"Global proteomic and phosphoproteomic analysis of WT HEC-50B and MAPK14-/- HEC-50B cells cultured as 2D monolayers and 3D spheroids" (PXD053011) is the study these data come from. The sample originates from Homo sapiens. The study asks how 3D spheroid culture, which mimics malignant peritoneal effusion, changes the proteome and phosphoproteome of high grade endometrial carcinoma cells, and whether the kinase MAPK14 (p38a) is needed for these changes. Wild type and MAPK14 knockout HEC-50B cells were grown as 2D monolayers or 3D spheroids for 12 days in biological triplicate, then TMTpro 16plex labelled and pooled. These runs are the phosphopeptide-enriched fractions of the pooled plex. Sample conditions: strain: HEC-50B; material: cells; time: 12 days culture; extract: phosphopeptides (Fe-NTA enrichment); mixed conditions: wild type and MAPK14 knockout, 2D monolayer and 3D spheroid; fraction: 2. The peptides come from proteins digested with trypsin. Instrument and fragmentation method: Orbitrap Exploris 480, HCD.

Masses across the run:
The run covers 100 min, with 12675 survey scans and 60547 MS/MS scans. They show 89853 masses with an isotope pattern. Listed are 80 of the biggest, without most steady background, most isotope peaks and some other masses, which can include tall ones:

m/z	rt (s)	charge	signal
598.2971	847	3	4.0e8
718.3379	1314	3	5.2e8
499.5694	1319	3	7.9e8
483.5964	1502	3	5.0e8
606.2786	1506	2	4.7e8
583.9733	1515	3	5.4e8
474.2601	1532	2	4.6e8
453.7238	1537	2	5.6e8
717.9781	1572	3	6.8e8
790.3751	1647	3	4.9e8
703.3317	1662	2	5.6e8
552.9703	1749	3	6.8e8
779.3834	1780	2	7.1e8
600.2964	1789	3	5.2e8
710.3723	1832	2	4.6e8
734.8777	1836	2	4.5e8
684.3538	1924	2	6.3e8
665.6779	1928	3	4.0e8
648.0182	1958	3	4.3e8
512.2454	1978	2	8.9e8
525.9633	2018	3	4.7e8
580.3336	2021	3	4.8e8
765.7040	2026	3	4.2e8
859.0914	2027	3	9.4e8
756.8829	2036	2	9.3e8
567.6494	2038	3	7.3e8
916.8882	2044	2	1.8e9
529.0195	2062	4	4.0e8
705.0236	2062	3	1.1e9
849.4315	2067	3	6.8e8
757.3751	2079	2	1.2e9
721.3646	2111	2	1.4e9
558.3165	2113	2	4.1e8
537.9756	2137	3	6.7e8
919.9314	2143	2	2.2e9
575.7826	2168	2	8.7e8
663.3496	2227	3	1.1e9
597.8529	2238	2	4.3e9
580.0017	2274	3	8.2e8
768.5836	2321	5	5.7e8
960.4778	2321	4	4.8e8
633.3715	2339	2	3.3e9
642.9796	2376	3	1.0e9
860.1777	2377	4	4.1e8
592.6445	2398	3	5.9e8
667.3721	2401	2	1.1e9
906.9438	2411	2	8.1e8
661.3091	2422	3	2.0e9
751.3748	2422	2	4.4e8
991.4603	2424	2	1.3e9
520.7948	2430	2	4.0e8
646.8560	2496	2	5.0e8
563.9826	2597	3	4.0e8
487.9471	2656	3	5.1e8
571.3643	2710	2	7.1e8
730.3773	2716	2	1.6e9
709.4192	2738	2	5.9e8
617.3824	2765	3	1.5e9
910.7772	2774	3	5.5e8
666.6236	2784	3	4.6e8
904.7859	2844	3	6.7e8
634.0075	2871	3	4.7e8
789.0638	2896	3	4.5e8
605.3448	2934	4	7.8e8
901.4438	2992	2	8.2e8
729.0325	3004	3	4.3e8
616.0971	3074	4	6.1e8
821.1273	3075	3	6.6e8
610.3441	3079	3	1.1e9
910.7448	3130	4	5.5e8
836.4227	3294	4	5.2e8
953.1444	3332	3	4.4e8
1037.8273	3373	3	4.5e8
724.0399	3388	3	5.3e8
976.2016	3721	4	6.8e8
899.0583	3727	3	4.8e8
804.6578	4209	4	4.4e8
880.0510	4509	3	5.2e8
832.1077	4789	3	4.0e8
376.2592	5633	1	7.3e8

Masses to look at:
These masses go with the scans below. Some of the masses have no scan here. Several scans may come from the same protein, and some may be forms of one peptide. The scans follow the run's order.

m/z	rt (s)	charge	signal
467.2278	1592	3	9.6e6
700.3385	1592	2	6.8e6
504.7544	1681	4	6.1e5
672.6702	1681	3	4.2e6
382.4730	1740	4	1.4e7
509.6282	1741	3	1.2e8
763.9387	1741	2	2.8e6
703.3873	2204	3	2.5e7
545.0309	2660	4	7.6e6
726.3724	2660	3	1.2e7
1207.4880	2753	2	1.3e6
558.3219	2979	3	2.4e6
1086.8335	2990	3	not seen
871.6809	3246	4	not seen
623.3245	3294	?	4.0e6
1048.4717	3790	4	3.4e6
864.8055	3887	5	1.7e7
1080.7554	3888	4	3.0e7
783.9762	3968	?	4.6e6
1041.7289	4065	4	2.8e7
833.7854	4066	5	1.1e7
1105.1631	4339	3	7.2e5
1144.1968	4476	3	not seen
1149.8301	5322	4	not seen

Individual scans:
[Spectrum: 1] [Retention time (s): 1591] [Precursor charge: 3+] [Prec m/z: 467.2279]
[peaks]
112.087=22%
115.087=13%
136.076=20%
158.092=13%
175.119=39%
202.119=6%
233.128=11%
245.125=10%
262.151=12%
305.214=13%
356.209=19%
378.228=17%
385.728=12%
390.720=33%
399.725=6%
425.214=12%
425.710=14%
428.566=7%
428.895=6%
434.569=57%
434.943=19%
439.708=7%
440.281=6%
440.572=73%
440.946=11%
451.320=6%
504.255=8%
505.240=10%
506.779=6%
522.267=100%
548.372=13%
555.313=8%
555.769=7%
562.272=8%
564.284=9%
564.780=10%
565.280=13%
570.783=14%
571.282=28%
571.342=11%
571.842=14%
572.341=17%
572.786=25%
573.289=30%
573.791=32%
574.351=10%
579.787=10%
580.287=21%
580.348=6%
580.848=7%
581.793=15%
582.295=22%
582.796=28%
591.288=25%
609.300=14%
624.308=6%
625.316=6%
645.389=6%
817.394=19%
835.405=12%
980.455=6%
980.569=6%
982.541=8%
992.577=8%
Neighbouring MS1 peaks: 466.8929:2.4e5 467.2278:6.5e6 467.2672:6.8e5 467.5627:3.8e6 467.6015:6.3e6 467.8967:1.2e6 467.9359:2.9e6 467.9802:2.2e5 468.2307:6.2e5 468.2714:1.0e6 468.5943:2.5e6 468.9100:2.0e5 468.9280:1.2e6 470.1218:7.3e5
Candidates:
#1 (+304.21)-YSRS(+79.97)PYSR (0.98)
Fragment ions: 112.087 is R-NH3 immonium | 136.076 is Y immonium | 158.092 is y1-NH3+ | 175.119 is y1+ | 245.125 is y2-NH3+ | 262.151 is y2+ | 305.214 is whole tag | 356.209 is b3++ | 390.720 is b4-H3PO4++ | 425.214 is y3+ | 434.569 is prec-H3PO4+++ | 439.708 is b4++ | 440.281 is a1+ | 504.255 is y4-H2O+ | 505.240 is y4-NH3+ | 522.267 is y4+ | 555.313 is b2+ | 591.288 is y5-H3PO4+

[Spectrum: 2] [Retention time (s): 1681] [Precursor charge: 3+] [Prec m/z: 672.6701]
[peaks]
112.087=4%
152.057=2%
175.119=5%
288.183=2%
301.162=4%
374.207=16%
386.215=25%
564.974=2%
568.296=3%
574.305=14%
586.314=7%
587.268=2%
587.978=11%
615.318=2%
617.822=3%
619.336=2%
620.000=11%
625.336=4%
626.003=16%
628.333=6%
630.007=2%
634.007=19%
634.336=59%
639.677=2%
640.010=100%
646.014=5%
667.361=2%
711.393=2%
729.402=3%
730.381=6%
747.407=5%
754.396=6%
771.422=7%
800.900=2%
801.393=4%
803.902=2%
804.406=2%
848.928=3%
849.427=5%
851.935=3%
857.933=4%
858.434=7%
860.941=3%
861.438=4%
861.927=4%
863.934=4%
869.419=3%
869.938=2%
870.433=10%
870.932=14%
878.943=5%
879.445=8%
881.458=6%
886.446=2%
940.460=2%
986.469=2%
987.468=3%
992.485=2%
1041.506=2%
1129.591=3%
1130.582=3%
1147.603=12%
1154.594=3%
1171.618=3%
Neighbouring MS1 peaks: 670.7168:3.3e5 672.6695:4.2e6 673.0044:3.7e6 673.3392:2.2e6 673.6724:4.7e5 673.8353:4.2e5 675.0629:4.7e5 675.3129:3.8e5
Candidates:
#1 (+304.21)-NRGDLTADSVQRGS(+79.97)R (0.95)
Fragment ions: 112.087 is R-NH3 immonium | 175.119 is y1+ | 288.183 is b2++ | 301.162 is y3-H3PO4+ | 374.207 is b4++ | 386.215 is y7-H3PO4++ | 574.305 is b8++ | 586.314 is y11-H3PO4++ | 617.822 is b9++ | 640.010 is prec-H3PO4+++ | 667.361 is b10++ | 729.402 is b4-H2O+ | 730.381 is b4-NH3+ | 747.407 is b4+ | 771.422 is y7-H3PO4+ | 886.446 is y8-H3PO4+ | 1129.591 is b8-H2O+ | 1130.582 is b8-NH3+ | 1147.603 is b8+ | 1171.618 is y11-H3PO4+

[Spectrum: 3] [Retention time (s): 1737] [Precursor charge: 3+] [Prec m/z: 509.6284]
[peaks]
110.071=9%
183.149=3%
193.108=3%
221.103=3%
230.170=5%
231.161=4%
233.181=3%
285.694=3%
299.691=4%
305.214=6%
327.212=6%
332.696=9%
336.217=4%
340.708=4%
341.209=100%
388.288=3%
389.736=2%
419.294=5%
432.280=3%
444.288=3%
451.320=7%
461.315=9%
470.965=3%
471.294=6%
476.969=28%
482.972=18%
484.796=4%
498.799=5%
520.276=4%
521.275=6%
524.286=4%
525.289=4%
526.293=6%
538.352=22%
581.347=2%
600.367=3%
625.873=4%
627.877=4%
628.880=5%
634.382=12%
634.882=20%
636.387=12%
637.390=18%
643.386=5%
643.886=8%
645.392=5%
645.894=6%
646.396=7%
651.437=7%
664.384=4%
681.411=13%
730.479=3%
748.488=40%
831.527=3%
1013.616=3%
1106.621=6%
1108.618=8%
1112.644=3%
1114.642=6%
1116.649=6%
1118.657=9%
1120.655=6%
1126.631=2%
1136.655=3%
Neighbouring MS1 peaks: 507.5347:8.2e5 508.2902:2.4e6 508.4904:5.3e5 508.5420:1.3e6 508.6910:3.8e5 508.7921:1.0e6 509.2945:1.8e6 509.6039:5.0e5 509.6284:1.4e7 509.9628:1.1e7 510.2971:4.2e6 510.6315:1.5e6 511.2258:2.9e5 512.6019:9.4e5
Candidates:
#1 (+304.21)-RHT(+79.97)PLSK(+304.21) (0.99)
Fragment ions: 110.071 is H immonium | 231.161 is b1++ | 299.691 is b2++ | 305.214 is whole tag | 341.209 is b3-H3PO4++ | 389.736 is b4-H3PO4++ | 451.320 is y1+ | 461.315 is b1+ | 476.969 is prec-H3PO4+++ | 484.796 is y6-H3PO4++ | 538.352 is y2+ | 581.347 is b2-NH3+ | 651.437 is y3+ | 681.411 is b3-H3PO4+ | 730.479 is y4-H2O+ | 748.488 is y4+ | 831.527 is y5-H3PO4+

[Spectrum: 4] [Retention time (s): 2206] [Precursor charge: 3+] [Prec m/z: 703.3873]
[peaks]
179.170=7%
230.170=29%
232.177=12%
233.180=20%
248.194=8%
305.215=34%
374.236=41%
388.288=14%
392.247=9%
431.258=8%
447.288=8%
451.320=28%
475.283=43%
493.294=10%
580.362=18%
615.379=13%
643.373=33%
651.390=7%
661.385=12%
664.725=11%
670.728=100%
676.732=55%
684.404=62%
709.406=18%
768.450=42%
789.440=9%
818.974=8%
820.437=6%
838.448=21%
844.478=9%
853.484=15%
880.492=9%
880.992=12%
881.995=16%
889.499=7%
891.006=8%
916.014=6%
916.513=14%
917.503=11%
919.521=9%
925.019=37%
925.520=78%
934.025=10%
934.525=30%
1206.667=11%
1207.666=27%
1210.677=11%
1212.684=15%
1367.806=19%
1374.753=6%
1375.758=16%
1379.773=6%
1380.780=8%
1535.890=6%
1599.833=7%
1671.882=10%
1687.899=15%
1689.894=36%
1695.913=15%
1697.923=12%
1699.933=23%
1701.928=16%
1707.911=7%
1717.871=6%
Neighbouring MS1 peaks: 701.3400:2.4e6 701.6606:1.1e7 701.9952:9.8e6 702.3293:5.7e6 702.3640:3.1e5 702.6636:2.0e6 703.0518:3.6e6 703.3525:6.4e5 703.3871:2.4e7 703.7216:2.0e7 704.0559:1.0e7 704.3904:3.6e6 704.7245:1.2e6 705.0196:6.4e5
Candidates:
#1 (+304.21)-ST(+79.97)PAPK(+304.21)EEEK(+304.21) (0.65)
#2 (+304.21)-S(+79.97)TPAPK(+304.21)EEEK(+304.21) (0.35)
The site of the modification is ambiguous.
Fragment ions for the first candidate: 305.215 is whole tag | 392.247 is b1+ | 451.320 is y1+ | 475.283 is b2-H3PO4+ | 580.362 is y2+ | 643.373 is b4-H3PO4+ | 651.390 is b7-H3PO4++ | 670.728 is prec-H3PO4+++ | 684.404 is y6++ | 709.406 is y3+ | 768.450 is y8++ | 820.437 is y4-H2O+ | 838.448 is y4+ | 1367.806 is y6+ | 1535.890 is y8+

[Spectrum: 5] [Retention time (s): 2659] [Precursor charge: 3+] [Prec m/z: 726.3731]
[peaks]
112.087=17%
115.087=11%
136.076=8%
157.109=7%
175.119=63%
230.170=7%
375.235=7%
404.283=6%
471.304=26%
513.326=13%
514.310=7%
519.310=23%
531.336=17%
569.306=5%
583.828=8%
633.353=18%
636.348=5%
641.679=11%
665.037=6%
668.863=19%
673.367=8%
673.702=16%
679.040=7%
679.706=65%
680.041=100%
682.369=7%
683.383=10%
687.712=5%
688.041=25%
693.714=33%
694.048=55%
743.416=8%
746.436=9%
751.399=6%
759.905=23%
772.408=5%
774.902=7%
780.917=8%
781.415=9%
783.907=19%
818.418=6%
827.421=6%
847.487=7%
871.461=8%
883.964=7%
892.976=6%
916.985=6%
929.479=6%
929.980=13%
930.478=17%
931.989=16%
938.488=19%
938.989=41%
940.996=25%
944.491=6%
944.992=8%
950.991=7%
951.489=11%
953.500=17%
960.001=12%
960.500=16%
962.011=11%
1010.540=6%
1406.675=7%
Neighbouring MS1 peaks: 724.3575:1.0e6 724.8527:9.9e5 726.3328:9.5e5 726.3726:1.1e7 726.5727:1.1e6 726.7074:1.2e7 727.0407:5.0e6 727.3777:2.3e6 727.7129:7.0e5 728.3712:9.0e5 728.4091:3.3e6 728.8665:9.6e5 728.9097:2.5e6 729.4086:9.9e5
Candidates:
#1 (+304.21)-VDNLTYRTS(+79.97)PDSLRR (0.90)
#2 (+304.21)-VDNLTYRT(+79.97)SPDSLRR (0.05)
The site of the modification is ambiguous.
Fragment ions for the first candidate: 112.087 is R-NH3 immonium | 136.076 is Y immonium | 157.109 is y1-H2O+ | 175.119 is y1+ | 404.283 is b1+ | 513.326 is y4-H2O+ | 514.310 is y4-NH3+ | 519.310 is b2+ | 531.336 is y4+ | 569.306 is int. PDSLR | 583.828 is b7++ | 633.353 is b3+ | 668.863 is b9-H3PO4++ | 693.714 is prec-H3PO4+++ | 694.048 is prec-H3PO4+++ M+1 | 743.416 is y6+ | 746.436 is b4+ | 774.902 is b11-H3PO4++ | 780.917 is y13-H3PO4++ | 781.415 is y13-H3PO4++ M+1 | 818.418 is b12-H3PO4++ | 847.487 is b5+ | 1010.540 is b6+

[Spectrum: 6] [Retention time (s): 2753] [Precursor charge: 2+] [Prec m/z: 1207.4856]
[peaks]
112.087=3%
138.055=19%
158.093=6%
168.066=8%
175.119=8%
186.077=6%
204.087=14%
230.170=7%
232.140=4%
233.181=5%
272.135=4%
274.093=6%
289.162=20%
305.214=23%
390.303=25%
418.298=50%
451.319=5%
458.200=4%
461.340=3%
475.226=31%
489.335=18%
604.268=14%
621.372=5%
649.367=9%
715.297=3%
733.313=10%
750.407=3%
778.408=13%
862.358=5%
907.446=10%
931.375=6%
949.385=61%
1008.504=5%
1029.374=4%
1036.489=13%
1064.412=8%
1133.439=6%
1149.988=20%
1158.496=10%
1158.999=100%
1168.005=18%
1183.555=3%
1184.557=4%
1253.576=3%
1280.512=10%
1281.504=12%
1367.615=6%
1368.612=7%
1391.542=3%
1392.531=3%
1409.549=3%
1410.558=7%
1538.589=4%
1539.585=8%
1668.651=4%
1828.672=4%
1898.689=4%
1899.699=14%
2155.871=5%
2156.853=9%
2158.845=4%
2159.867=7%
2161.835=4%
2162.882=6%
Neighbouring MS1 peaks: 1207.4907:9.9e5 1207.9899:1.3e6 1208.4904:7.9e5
Candidates:
#1 (+304.21)-IAC(+57.02)EEEFS(+79.97)DSEEEGEGGR (0.99)
Fragment ions: 112.087 is R-NH3 immonium | 158.093 is y1-NH3+ | 175.119 is y1+ | 232.140 is y2+ | 272.135 is y3-NH3+ | 289.162 is y3+ | 305.214 is whole tag | 390.303 is a1+ | 418.298 is b1+ | 458.200 is y5-NH3+ | 461.340 is a2+ | 475.226 is y5+ | 489.335 is b2+ | 604.268 is y6+ | 621.372 is a3+ | 649.367 is b3+ | 715.297 is y7-H2O+ | 733.313 is y7+ | 778.408 is b4+ | 862.358 is y8+ | 907.446 is b5+ | 931.375 is y9-H2O+ | 949.385 is y9+ | 1008.504 is a6+ | 1036.489 is b6+ | 1064.412 is y10+ | 1133.439 is y11-H3PO4+ | 1158.496 is prec-H3PO4++ | 1183.555 is b7+ | 1280.512 is y12-H3PO4+ | 1367.615 is b9-H3PO4+ | 1368.612 is b9-H3PO4+ M+1 | 1409.549 is y13-H3PO4+ | 1538.589 is y14-H3PO4+ | 1898.689 is y17-H3PO4+

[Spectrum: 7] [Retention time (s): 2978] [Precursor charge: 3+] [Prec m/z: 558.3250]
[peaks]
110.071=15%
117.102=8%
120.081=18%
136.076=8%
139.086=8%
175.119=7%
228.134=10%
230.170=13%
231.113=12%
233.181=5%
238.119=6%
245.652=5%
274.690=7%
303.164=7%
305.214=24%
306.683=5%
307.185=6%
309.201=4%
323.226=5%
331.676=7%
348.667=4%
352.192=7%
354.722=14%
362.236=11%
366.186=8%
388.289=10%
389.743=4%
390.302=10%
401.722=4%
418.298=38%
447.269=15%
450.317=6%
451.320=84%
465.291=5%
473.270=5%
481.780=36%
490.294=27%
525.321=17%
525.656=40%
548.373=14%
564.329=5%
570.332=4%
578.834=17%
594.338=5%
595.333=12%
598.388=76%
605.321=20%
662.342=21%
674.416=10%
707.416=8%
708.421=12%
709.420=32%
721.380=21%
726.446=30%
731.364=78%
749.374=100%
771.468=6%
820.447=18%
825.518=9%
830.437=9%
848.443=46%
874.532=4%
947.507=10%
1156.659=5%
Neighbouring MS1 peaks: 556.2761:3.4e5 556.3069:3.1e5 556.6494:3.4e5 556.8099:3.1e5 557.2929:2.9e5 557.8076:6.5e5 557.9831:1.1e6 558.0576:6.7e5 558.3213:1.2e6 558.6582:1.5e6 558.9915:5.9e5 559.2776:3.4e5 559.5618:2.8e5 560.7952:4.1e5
Candidates:
#1 (+304.21)-GQDGSVVQFK(+304.21) (0.99)
Fragment ions: 120.081 is F immonium | 228.134 is int. VQ | 305.214 is whole tag | 362.236 is b1+ | 451.320 is y1+ | 473.270 is b2-NH3+ | 490.294 is b2+ | 598.388 is y2+ | 605.321 is b3+ | 662.342 is b4+ | 709.420 is y3-NH3+ | 721.380 is a5+ | 726.446 is y3+ | 731.364 is b5-H2O+ | 749.374 is b5+ | 820.447 is a6+ | 825.518 is y4+ | 830.437 is b6-H2O+ | 848.443 is b6+ | 947.507 is b7+

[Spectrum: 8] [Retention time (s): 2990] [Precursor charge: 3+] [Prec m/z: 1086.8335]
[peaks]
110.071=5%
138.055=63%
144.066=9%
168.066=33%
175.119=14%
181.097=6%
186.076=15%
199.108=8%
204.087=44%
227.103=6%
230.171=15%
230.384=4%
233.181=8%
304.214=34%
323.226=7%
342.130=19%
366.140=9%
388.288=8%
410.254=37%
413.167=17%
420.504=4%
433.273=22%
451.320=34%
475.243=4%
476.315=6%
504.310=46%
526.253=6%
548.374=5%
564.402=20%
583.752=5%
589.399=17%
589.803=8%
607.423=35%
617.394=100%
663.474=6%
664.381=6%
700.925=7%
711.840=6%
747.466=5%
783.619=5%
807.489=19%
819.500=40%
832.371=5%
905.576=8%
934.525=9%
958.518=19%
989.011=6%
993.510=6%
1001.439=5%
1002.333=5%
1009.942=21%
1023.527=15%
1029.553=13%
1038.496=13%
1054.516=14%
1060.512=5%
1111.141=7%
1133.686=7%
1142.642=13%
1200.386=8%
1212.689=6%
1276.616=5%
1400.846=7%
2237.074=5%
Candidates:
#1 (+304.21)-QAIPEDAIPEES(+79.97)GDEDEDDPDK(+304.21)R (0.99)
Fragment ions: 175.119 is y1+ | 199.108 is int. PE-CO | 227.103 is int. PE | 304.214 is y2++ | 342.130 is int. PED | 410.254 is y4++ | 413.167 is int. PEDA | 433.273 is b1+ | 476.315 is a2+ | 504.310 is b2+ | 526.253 is int. PEDAI | 589.399 is a3+ | 589.803 is y7++ | 607.423 is y2+ | 617.394 is b3+ | 711.840 is y9++ | 819.500 is y4+ | 832.371 is y12-H3PO4++ | 934.525 is y5+ | 958.518 is b6+ | 1009.942 is y15-H3PO4++ | 1029.553 is b7+ | 1142.642 is b8+

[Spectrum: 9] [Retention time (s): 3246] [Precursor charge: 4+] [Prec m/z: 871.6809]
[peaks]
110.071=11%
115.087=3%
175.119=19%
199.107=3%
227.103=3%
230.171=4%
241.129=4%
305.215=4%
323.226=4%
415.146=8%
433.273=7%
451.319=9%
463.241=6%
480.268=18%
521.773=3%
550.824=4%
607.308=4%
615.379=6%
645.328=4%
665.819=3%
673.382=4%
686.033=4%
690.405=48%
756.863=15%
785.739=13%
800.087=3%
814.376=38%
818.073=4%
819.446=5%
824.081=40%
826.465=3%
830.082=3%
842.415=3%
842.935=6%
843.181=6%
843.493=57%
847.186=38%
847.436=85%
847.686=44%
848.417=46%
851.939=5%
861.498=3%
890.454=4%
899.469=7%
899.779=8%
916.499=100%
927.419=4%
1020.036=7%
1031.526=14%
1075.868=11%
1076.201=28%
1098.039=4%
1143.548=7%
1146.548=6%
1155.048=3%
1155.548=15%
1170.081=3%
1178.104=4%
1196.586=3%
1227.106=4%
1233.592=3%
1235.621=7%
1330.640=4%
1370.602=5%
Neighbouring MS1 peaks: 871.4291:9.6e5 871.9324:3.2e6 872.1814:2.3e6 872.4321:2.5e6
Candidates:
#1 (+304.21)-QLS(+79.97)IDTRPFRPASEGNPSDDPEPLPAHR (0.85)
Fragment ions: 110.071 is H immonium | 175.119 is y1+ | 199.107 is int. PE-CO | 227.103 is int. PE | 305.215 is whole tag | 415.146 is int. PSDD | 433.273 is b1+ | 463.241 is y4-NH3+ | 480.268 is y4+ | 550.824 is b7-H3PO4++ | 615.379 is b3-H3PO4+ | 665.819 is y12++ | 673.382 is y6-NH3+ | 690.405 is y6+ | 819.446 is y7+ | 843.493 is b5-H3PO4+ | 847.186 is prec-H3PO4++++ | 847.436 is prec-H3PO4++++ M+1 | 847.686 is prec-H3PO4++++ M+2 | 848.417 is y23+++ | 899.469 is y8-NH3+ | 916.499 is y8+ | 1031.526 is y9+ | 1143.548 is y21++ | 1146.548 is y10+ | 1178.104 is b19-H3PO4++ | 1233.592 is y11+ | 1235.621 is b20-H3PO4++ | 1330.640 is y12+

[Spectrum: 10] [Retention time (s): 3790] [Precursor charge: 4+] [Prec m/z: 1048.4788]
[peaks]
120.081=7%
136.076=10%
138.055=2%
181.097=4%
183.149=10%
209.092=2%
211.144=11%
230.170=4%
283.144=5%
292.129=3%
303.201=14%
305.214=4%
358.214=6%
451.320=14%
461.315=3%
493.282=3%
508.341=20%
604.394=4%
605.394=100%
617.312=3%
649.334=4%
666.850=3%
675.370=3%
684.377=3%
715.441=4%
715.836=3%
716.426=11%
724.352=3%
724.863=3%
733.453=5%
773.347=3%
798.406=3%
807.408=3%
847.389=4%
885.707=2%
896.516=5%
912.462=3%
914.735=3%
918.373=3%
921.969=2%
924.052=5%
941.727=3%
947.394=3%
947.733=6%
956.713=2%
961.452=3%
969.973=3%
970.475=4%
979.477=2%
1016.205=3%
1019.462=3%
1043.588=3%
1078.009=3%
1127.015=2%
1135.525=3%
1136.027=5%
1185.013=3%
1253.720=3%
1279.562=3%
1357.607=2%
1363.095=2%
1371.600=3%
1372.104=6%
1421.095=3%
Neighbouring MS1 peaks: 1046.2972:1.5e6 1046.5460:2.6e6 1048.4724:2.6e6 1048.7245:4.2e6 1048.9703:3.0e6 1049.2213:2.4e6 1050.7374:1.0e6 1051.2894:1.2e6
Candidates:
#1 (+304.21)-RHGSS(+79.97)RS(+79.97)VVDMDLDDTDDGDDNAPLFYQPGK(+304.21) (0.30)
#2 (+304.21)-RHGS(+79.97)S(+79.97)RSVVDMDLDDTDDGDDNAPLFYQPGK(+304.21) (0.30)
#3 (+304.21)-RHGS(+79.97)SRS(+79.97)VVDMDLDDTDDGDDNAPLFYQPGK(+304.21) (0.30)
The site of the modification is ambiguous.
Fragment ions for the first candidate: 120.081 is F immonium | 136.076 is Y immonium | 183.149 is int. PL-CO | 211.144 is int. PL | 292.129 is int. YQ | 303.201 is y3++ | 305.214 is whole tag | 358.214 is int. PLF | 451.320 is y1+ | 461.315 is b1+ | 508.341 is y2+ | 605.394 is y3+ | 617.312 is b8-H3PO4++ | 649.334 is int. PLFYQ | 666.850 is b9-H3PO4++ | 715.441 is y4-H2O+ | 715.836 is b9++ | 716.426 is y4-NH3+ | 733.453 is y4+ | 773.347 is b10++ | 847.389 is b12-H3PO4++ | 896.516 is y5+ | 961.452 is b14-H3PO4++ | 1043.588 is y6+ | 1253.720 is y8+ | 1372.104 is y22-H2O++

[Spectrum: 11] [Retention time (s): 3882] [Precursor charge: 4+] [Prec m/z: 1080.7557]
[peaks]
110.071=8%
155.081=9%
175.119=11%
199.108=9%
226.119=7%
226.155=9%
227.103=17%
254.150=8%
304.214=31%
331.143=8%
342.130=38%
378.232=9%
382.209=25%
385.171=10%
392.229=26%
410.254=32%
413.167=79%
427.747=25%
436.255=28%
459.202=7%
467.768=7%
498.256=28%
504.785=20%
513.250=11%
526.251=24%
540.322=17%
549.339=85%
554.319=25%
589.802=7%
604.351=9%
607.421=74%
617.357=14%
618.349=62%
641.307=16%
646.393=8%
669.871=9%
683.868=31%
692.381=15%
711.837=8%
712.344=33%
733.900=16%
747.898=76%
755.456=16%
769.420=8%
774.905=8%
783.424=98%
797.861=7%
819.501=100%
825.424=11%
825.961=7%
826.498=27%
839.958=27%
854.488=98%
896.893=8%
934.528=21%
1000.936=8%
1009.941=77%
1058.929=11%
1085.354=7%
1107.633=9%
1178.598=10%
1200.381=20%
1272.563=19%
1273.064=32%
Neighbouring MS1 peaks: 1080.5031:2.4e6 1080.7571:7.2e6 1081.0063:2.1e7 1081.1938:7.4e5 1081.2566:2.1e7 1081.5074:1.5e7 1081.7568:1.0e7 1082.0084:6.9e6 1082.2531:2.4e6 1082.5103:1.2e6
Compared with scan 8, this peptide measures about 1061.52 Da heavier. Shared peaks include that scan's y1+, y2+, y2++, y4+, y4++, y5+, y7++ and y9++.
Candidates:
#1 (+304.21)-MLPHAPGVQMQAIPEDAIPEES(+79.97)GDEDEDDPDK(+304.21)R (0.99)
Fragment ions: 110.071 is H immonium | 155.081 is int. PG | 175.119 is y1+ | 199.108 is int. PE-CO | 226.119 is int. APG | 227.103 is int. PE | 254.150 is int. PGV | 304.214 is y2++ | 331.143 is int. MQA | 342.130 is int. PED | 382.209 is int. PGVQ | 392.229 is b4++ | 410.254 is y4++ | 413.167 is int. PEDA | 427.747 is b5++ | 436.255 is b1+ | 459.202 is int. QMQA | 467.768 is y5++ | 504.785 is b7++ | 513.250 is int. PGVQM | 526.251 is int. PEDAI | 549.339 is b2+ | 554.319 is b8++ | 589.802 is y7++ | 607.421 is y2+ | 618.349 is b9++ | 641.307 is int. PGVQMQ | 646.393 is b3+ | 683.868 is b10++ | 711.837 is y9++ | 747.898 is b11++ | 774.905 is b12-NH3++ | 797.861 is y11++ | 819.501 is y4+ | 826.498 is a5+ | 839.958 is b13++ | 854.488 is b5+ | 896.893 is y13-H3PO4++ | 934.528 is y5+ | 1009.941 is y15-H3PO4++ | 1058.929 is y15++ | 1107.633 is b8+ | 1178.598 is y7+ | 1272.563 is y20-H3PO4++ | 1273.064 is y20-H3PO4++ M+1

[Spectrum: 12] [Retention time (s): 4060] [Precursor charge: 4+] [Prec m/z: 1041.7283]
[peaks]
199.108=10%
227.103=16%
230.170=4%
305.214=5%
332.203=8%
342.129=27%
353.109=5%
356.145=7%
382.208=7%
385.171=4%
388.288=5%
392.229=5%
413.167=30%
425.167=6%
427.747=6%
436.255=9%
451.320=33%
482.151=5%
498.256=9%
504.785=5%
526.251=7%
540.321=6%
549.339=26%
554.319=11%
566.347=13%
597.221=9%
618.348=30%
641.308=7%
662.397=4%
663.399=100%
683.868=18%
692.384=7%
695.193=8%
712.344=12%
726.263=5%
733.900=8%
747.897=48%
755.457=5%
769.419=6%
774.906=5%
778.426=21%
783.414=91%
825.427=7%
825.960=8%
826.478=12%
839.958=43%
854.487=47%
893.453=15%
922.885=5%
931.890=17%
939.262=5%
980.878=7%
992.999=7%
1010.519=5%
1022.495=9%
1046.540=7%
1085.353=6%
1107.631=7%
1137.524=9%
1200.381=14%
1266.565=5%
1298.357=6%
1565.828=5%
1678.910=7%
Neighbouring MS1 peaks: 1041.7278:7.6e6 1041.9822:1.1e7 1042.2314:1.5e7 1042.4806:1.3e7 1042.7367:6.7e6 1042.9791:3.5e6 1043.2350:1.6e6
Against scan 11, the neutral mass is about 156.11 Da lighter. Shared peaks include scan 11's b5++, b7++, b8+, b8++, b9++, b10++, b11++ and b13++. Shifted by that mass, divided by the ion's charge: that scan's y2+ to 451.320 (y1+ here), y4+ to 663.399 (y3+ here), y4++ to 332.203 (y3++ here), y5+ to 778.426 (y4+ here), y7+ to 1022.495 (y6+ here).
Candidates:
#1 (+304.21)-MLPHAPGVQMQAIPEDAIPEES(+79.97)GDEDEDDPDK(+304.21) (0.99)
Fragment ions: 199.108 is int. PE-CO | 227.103 is int. PE | 305.214 is whole tag | 332.203 is y3++ | 342.129 is int. PED | 356.145 is int. PEE | 382.208 is int. PGVQ | 392.229 is b4++ | 413.167 is int. PEDA | 427.747 is b5++ | 436.255 is b1+ | 451.320 is y1+ | 504.785 is b7++ | 526.251 is int. PEDAI | 549.339 is b2+ | 554.319 is b8++ | 566.347 is y2+ | 618.348 is b9++ | 641.308 is int. PGVQMQ | 663.399 is y3+ | 683.868 is b10++ | 695.193 is int. PEES(+79.97)GD | 747.897 is b11++ | 774.906 is b12-NH3++ | 778.426 is y4+ | 783.414 is b12++ | 839.958 is b13++ | 854.487 is b5+ | 893.453 is y5+ | 931.890 is y14-H3PO4++ | 980.878 is y14++ | 1010.519 is b16++ | 1022.495 is y6+ | 1107.631 is b8+ | 1137.524 is y7+ | 1266.565 is y8+ | 1565.828 is b12+ | 1678.910 is b13+

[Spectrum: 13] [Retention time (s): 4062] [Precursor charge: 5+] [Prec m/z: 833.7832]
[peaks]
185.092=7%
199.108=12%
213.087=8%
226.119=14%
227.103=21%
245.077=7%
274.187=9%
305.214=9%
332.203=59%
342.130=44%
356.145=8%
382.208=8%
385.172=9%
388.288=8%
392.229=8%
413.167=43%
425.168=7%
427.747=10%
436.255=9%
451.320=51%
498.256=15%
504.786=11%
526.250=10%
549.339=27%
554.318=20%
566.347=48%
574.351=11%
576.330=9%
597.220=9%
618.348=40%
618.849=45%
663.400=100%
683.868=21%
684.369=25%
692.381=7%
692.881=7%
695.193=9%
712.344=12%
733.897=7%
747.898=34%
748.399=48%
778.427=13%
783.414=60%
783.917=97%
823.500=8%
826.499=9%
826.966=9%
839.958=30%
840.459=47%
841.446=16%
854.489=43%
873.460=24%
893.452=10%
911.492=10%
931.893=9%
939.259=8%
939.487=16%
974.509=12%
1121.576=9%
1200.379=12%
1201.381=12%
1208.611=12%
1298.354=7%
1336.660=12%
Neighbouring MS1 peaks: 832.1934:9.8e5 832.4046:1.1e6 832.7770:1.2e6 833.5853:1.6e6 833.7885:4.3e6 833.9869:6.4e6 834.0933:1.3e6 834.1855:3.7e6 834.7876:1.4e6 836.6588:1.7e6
Candidates:
#1 (+304.21)-MLPHAPGVQMQAIPEDAIPEES(+79.97)GDEDEDDPDK(+304.21) at M+1 (0.98)
Fragment ions: 185.092 is int. DP-CO | 199.108 is int. PE-CO | 213.087 is int. DP | 226.119 is int. APG | 227.103 is int. PE | 245.077 is int. ED | 305.214 is whole tag | 332.203 is y3++ | 342.130 is int. PED | 356.145 is int. PEE | 382.208 is int. PGVQ | 392.229 is b4++ | 413.167 is int. PEDA | 427.747 is b5++ | 436.255 is b1+ | 451.320 is y1+ | 504.786 is b7++ | 526.250 is int. PEDAI | 549.339 is b2+ | 554.318 is b8++ | 566.347 is y2+ | 618.348 is b9++ | 618.849 is b9++ M+1 | 663.400 is y3+ | 683.868 is b10++ | 684.369 is b10++ M+1 | 695.193 is int. PEES(+79.97)GD | 747.898 is b11++ | 748.399 is b11++ M+1 | 778.427 is y4+ | 783.414 is b12++ | 783.917 is b12++ M+1 | 839.958 is b13++ | 840.459 is b13++ M+1 | 854.489 is b5+ | 893.452 is y5+ | 931.893 is y14-H3PO4++

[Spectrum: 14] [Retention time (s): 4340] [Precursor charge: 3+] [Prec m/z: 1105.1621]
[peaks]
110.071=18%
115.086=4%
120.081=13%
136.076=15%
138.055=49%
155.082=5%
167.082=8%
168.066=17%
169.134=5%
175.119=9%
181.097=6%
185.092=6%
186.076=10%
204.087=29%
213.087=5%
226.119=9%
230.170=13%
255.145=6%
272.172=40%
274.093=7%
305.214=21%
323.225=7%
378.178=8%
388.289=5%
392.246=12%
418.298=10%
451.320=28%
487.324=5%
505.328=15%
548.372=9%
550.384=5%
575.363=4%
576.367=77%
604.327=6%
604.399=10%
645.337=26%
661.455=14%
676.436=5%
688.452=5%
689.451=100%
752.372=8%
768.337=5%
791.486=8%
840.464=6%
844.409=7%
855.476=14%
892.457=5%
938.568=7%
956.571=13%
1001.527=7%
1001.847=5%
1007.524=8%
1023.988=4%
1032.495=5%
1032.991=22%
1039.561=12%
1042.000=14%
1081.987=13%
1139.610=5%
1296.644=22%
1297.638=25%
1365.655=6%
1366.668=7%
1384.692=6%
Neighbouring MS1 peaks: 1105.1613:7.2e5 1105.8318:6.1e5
Candidates:
#1 (+304.21)-SLAIPST(+79.97)PPNS(+79.97)PSHS(+79.97)PC(+57.02)PSPLPFEPR (0.30)
#2 (+304.21)-SLAIPS(+79.97)TPPNS(+79.97)PSHS(+79.97)PC(+57.02)PSPLPFEPR (0.20)
#3 (+304.21)-SLAIPST(+79.97)PPNSPS(+79.97)HS(+79.97)PC(+57.02)PSPLPFEPR (0.15)
#4 (+304.21)-SLAIPS(+79.97)TPPNSPS(+79.97)HS(+79.97)PC(+57.02)PSPLPFEPR (0.10)
The site of the modification is ambiguous.
Fragment ions for the first candidate: 110.071 is H immonium | 120.081 is F immonium | 167.082 is int. PS-H2O | 175.119 is y1+ | 185.092 is int. PS | 255.145 is y2-NH3+ | 272.172 is y2+ | 305.214 is whole tag | 392.246 is b1+ | 487.324 is b2-H2O+ | 505.328 is b2+ | 548.372 is a3+ | 576.367 is b3+ | 645.337 is y5+ | 661.455 is a4+ | 689.451 is b4+ | 855.476 is y7+ | 956.571 is b7-H3PO4+ | 1039.561 is y9+ | 1296.644 is y11+ | 1297.638 is y11+ M+1 | 1365.655 is y12-H3PO4+ | 1366.668 is y12-H3PO4+ M+1

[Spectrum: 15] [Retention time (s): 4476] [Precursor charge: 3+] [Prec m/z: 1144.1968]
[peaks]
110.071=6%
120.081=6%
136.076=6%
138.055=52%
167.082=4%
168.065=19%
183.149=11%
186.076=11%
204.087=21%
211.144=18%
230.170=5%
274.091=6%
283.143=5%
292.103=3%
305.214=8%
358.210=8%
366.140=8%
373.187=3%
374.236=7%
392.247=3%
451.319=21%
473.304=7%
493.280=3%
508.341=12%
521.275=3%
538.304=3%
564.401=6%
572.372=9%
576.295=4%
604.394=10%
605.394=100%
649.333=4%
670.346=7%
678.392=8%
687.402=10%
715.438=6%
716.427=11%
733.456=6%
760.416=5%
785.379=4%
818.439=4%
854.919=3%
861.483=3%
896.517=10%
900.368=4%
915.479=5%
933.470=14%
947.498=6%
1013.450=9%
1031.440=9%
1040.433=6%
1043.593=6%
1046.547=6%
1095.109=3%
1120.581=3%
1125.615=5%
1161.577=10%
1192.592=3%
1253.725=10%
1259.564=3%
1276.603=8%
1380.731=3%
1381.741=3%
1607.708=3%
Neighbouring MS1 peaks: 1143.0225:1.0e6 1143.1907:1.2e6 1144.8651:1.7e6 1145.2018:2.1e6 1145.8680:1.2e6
Candidates:
#1 (+304.21)-S(+79.97)VVDMDLDDTDDGDDNAPLFYQPGK(+304.21) (0.90)
Fragment ions: 120.081 is F immonium | 136.076 is Y immonium | 183.149 is int. PL-CO | 211.144 is int. PL | 283.143 is int. NAP | 305.214 is whole tag | 358.210 is int. PLF | 451.319 is y1+ | 473.304 is b2-H3PO4+ | 508.341 is y2+ | 521.275 is int. PLFY | 572.372 is b3-H3PO4+ | 605.394 is y3+ | 649.333 is int. PLFYQ | 670.346 is b3+ | 687.402 is b4-H3PO4+ | 715.438 is y4-H2O+ | 716.427 is y4-NH3+ | 733.456 is y4+ | 785.379 is b4+ | 818.439 is b5-H3PO4+ | 854.919 is y13-NH3++ | 896.517 is y5+ | 933.470 is b6-H3PO4+ | 1013.450 is b6-H2O+ | 1031.440 is b6+ | 1043.593 is y6+ | 1046.547 is b7-H3PO4+ | 1161.577 is b8-H3PO4+ | 1253.725 is y8+ | 1259.564 is b8+ | 1276.603 is b9-H3PO4+ | 1607.708 is b12-H3PO4+

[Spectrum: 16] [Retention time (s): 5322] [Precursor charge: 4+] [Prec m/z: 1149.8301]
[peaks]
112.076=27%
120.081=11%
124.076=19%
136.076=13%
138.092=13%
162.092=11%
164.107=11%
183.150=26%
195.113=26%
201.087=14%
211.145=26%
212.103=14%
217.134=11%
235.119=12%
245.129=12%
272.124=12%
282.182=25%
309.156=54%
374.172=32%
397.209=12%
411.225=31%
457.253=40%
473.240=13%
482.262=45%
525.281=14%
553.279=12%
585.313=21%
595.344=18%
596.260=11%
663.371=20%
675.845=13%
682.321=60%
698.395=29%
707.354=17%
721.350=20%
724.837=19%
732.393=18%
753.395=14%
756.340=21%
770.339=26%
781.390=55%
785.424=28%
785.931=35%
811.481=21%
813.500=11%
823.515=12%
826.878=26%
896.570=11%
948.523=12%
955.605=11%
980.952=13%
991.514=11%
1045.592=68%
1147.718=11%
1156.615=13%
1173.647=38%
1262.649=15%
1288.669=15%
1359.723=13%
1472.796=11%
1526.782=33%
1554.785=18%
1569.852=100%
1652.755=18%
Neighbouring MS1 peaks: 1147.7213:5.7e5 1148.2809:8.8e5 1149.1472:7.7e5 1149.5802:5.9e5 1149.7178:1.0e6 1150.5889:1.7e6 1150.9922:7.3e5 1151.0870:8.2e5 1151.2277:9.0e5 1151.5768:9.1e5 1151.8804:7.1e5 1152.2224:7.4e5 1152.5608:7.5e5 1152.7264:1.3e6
Candidates:
#1 (+304.21)-RSDS(+79.97)MTFLGC(+57.02)IPPNPFEVPLAEAIPLADQPHLLQPNAR (0.45)
#2 (+304.21)-RSDSMT(+79.97)FLGC(+57.02)IPPNPFEVPLAEAIPLADQPHLLQPNAR (0.40)
The site of the modification is ambiguous.
Fragment ions for the first candidate: 120.081 is F immonium | 183.150 is int. IP-CO | 195.113 is int. PP | 201.087 is int. AE | 211.145 is int. IP | 212.103 is int. PN | 217.134 is int. PF-CO | 235.119 is int. PH | 245.129 is int. PF | 272.124 is int. AEA | 282.182 is int. PLA | 309.156 is int. PPN | 374.172 is int. PFE | 397.209 is int. PLAD | 411.225 is int. PLAE | 457.253 is y4+ | 473.240 is int. PFEV | 482.262 is int. PLAEA | 553.279 is int. PPNPF | 585.313 is y5+ | 595.344 is int. PLAEAI | 596.260 is b7-H2O++ | 663.371 is b3+ | 682.321 is int. PPNPFE | 698.395 is y6+ | 721.350 is b10-H3PO4++ | 732.393 is b4-H3PO4+ | 770.339 is b10++ | 785.424 is y14++ | 785.931 is y14++ M+1 | 811.481 is y7+ | 826.878 is b11++ | 980.952 is b14++ | 1045.592 is y9+ | 1156.615 is y10-NH3+ | 1173.647 is y10+ | 1288.669 is y11+ | 1359.723 is y12+ | 1472.796 is y13+ | 1554.785 is b11-H3PO4+ | 1569.852 is y14+ | 1652.755 is b11+

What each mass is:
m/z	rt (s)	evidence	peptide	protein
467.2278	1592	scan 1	(+304.21)-YSRS(+79.97)PYSR	SRSF8
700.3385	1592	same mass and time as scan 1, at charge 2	(+304.21)-YSRS(+79.97)PYSR	SRSF8
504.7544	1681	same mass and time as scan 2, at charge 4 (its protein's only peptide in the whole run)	(+304.21)-NRGDLTADSVQRGS(+79.97)R	CAMLG (rests on one peptide)
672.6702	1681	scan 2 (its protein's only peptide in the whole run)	(+304.21)-NRGDLTADSVQRGS(+79.97)R	CAMLG (rests on one peptide)
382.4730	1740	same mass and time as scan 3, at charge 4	(+304.21)-RHT(+79.97)PLSK(+304.21)	SUMO2 (or a close relative)
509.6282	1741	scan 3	(+304.21)-RHT(+79.97)PLSK(+304.21)	SUMO2 (or a close relative)
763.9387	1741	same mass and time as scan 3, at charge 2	(+304.21)-RHT(+79.97)PLSK(+304.21)	SUMO2 (or a close relative)
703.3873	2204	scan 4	(+304.21)-ST(+79.97)PAPK(+304.21)EEEK(+304.21) (site uncertain)	UBR5
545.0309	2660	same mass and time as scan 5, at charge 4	(+304.21)-VDNLTYRTS(+79.97)PDSLRR (site uncertain)	SRSF8
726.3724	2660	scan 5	(+304.21)-VDNLTYRTS(+79.97)PDSLRR (site uncertain)	SRSF8
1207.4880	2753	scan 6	(+304.21)-IAC(+57.02)EEEFS(+79.97)DSEEEGEGGR	HDAC1
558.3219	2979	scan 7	(+304.21)-GQDGSVVQFK(+304.21)	SUMO2 (or a close relative)
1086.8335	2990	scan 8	(+304.21)-QAIPEDAIPEES(+79.97)GDEDEDDPDK(+304.21)R	HDAC1
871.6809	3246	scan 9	(+304.21)-QLS(+79.97)IDTRPFRPASEGNPSDDPEPLPAHR	UBR5
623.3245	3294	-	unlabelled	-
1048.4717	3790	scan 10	(+304.21)-RHGSS(+79.97)RS(+79.97)VVDMDLDDTDDGDDNAPLFYQPGK(+304.21) (site uncertain)	UBR5
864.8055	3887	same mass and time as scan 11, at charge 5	(+304.21)-MLPHAPGVQMQAIPEDAIPEES(+79.97)GDEDEDDPDK(+304.21)R	HDAC1
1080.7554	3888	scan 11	(+304.21)-MLPHAPGVQMQAIPEDAIPEES(+79.97)GDEDEDDPDK(+304.21)R	HDAC1
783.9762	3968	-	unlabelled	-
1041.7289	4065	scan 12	(+304.21)-MLPHAPGVQMQAIPEDAIPEES(+79.97)GDEDEDDPDK(+304.21)	HDAC1
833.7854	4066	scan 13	(+304.21)-MLPHAPGVQMQAIPEDAIPEES(+79.97)GDEDEDDPDK(+304.21) at M+1	HDAC1
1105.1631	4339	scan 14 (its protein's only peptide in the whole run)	(+304.21)-SLAIPST(+79.97)PPNS(+79.97)PSHS(+79.97)PC(+57.02)PSPLPFEPR (only a guess)	TRAK2, if the peptide is right (rests on one peptide)
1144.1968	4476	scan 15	(+304.21)-S(+79.97)VVDMDLDDTDDGDDNAPLFYQPGK(+304.21)	UBR5
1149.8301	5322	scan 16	(+304.21)-RSDS(+79.97)MTFLGC(+57.02)IPPNPFEVPLAEAIPLADQPHLLQPNAR (site uncertain)	UBR5

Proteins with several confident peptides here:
- Scans 1 and 5: 2 peptides of Serine/arginine-rich splicing factor 8 (SRSF8, Q9BRL6). These scans cover residues 18-32 and 155-162 of its 282 residues.
- Scans 3 and 7: 2 peptides of Small ubiquitin-related modifier 2 (SUMO2, P61956). These scans cover residues 24-33 and 36-42 of its 95 residues. Each could also come from a close relative.
- Scans 4, 9, 10, 15 and 16: 5 peptides of E3 ubiquitin-protein ligase UBR5 (UBR5, O95071). These scans cover residues 636-645, 2025-2062, 2367-2394 and 2480-2510 of its 2799 residues.
- Scans 6, 8, 11, 12 and 13: 4 peptides of Histone deacetylase 1 (HDAC1, Q13547). These scans cover residues 372-404 and 414-431 of its 482 residues.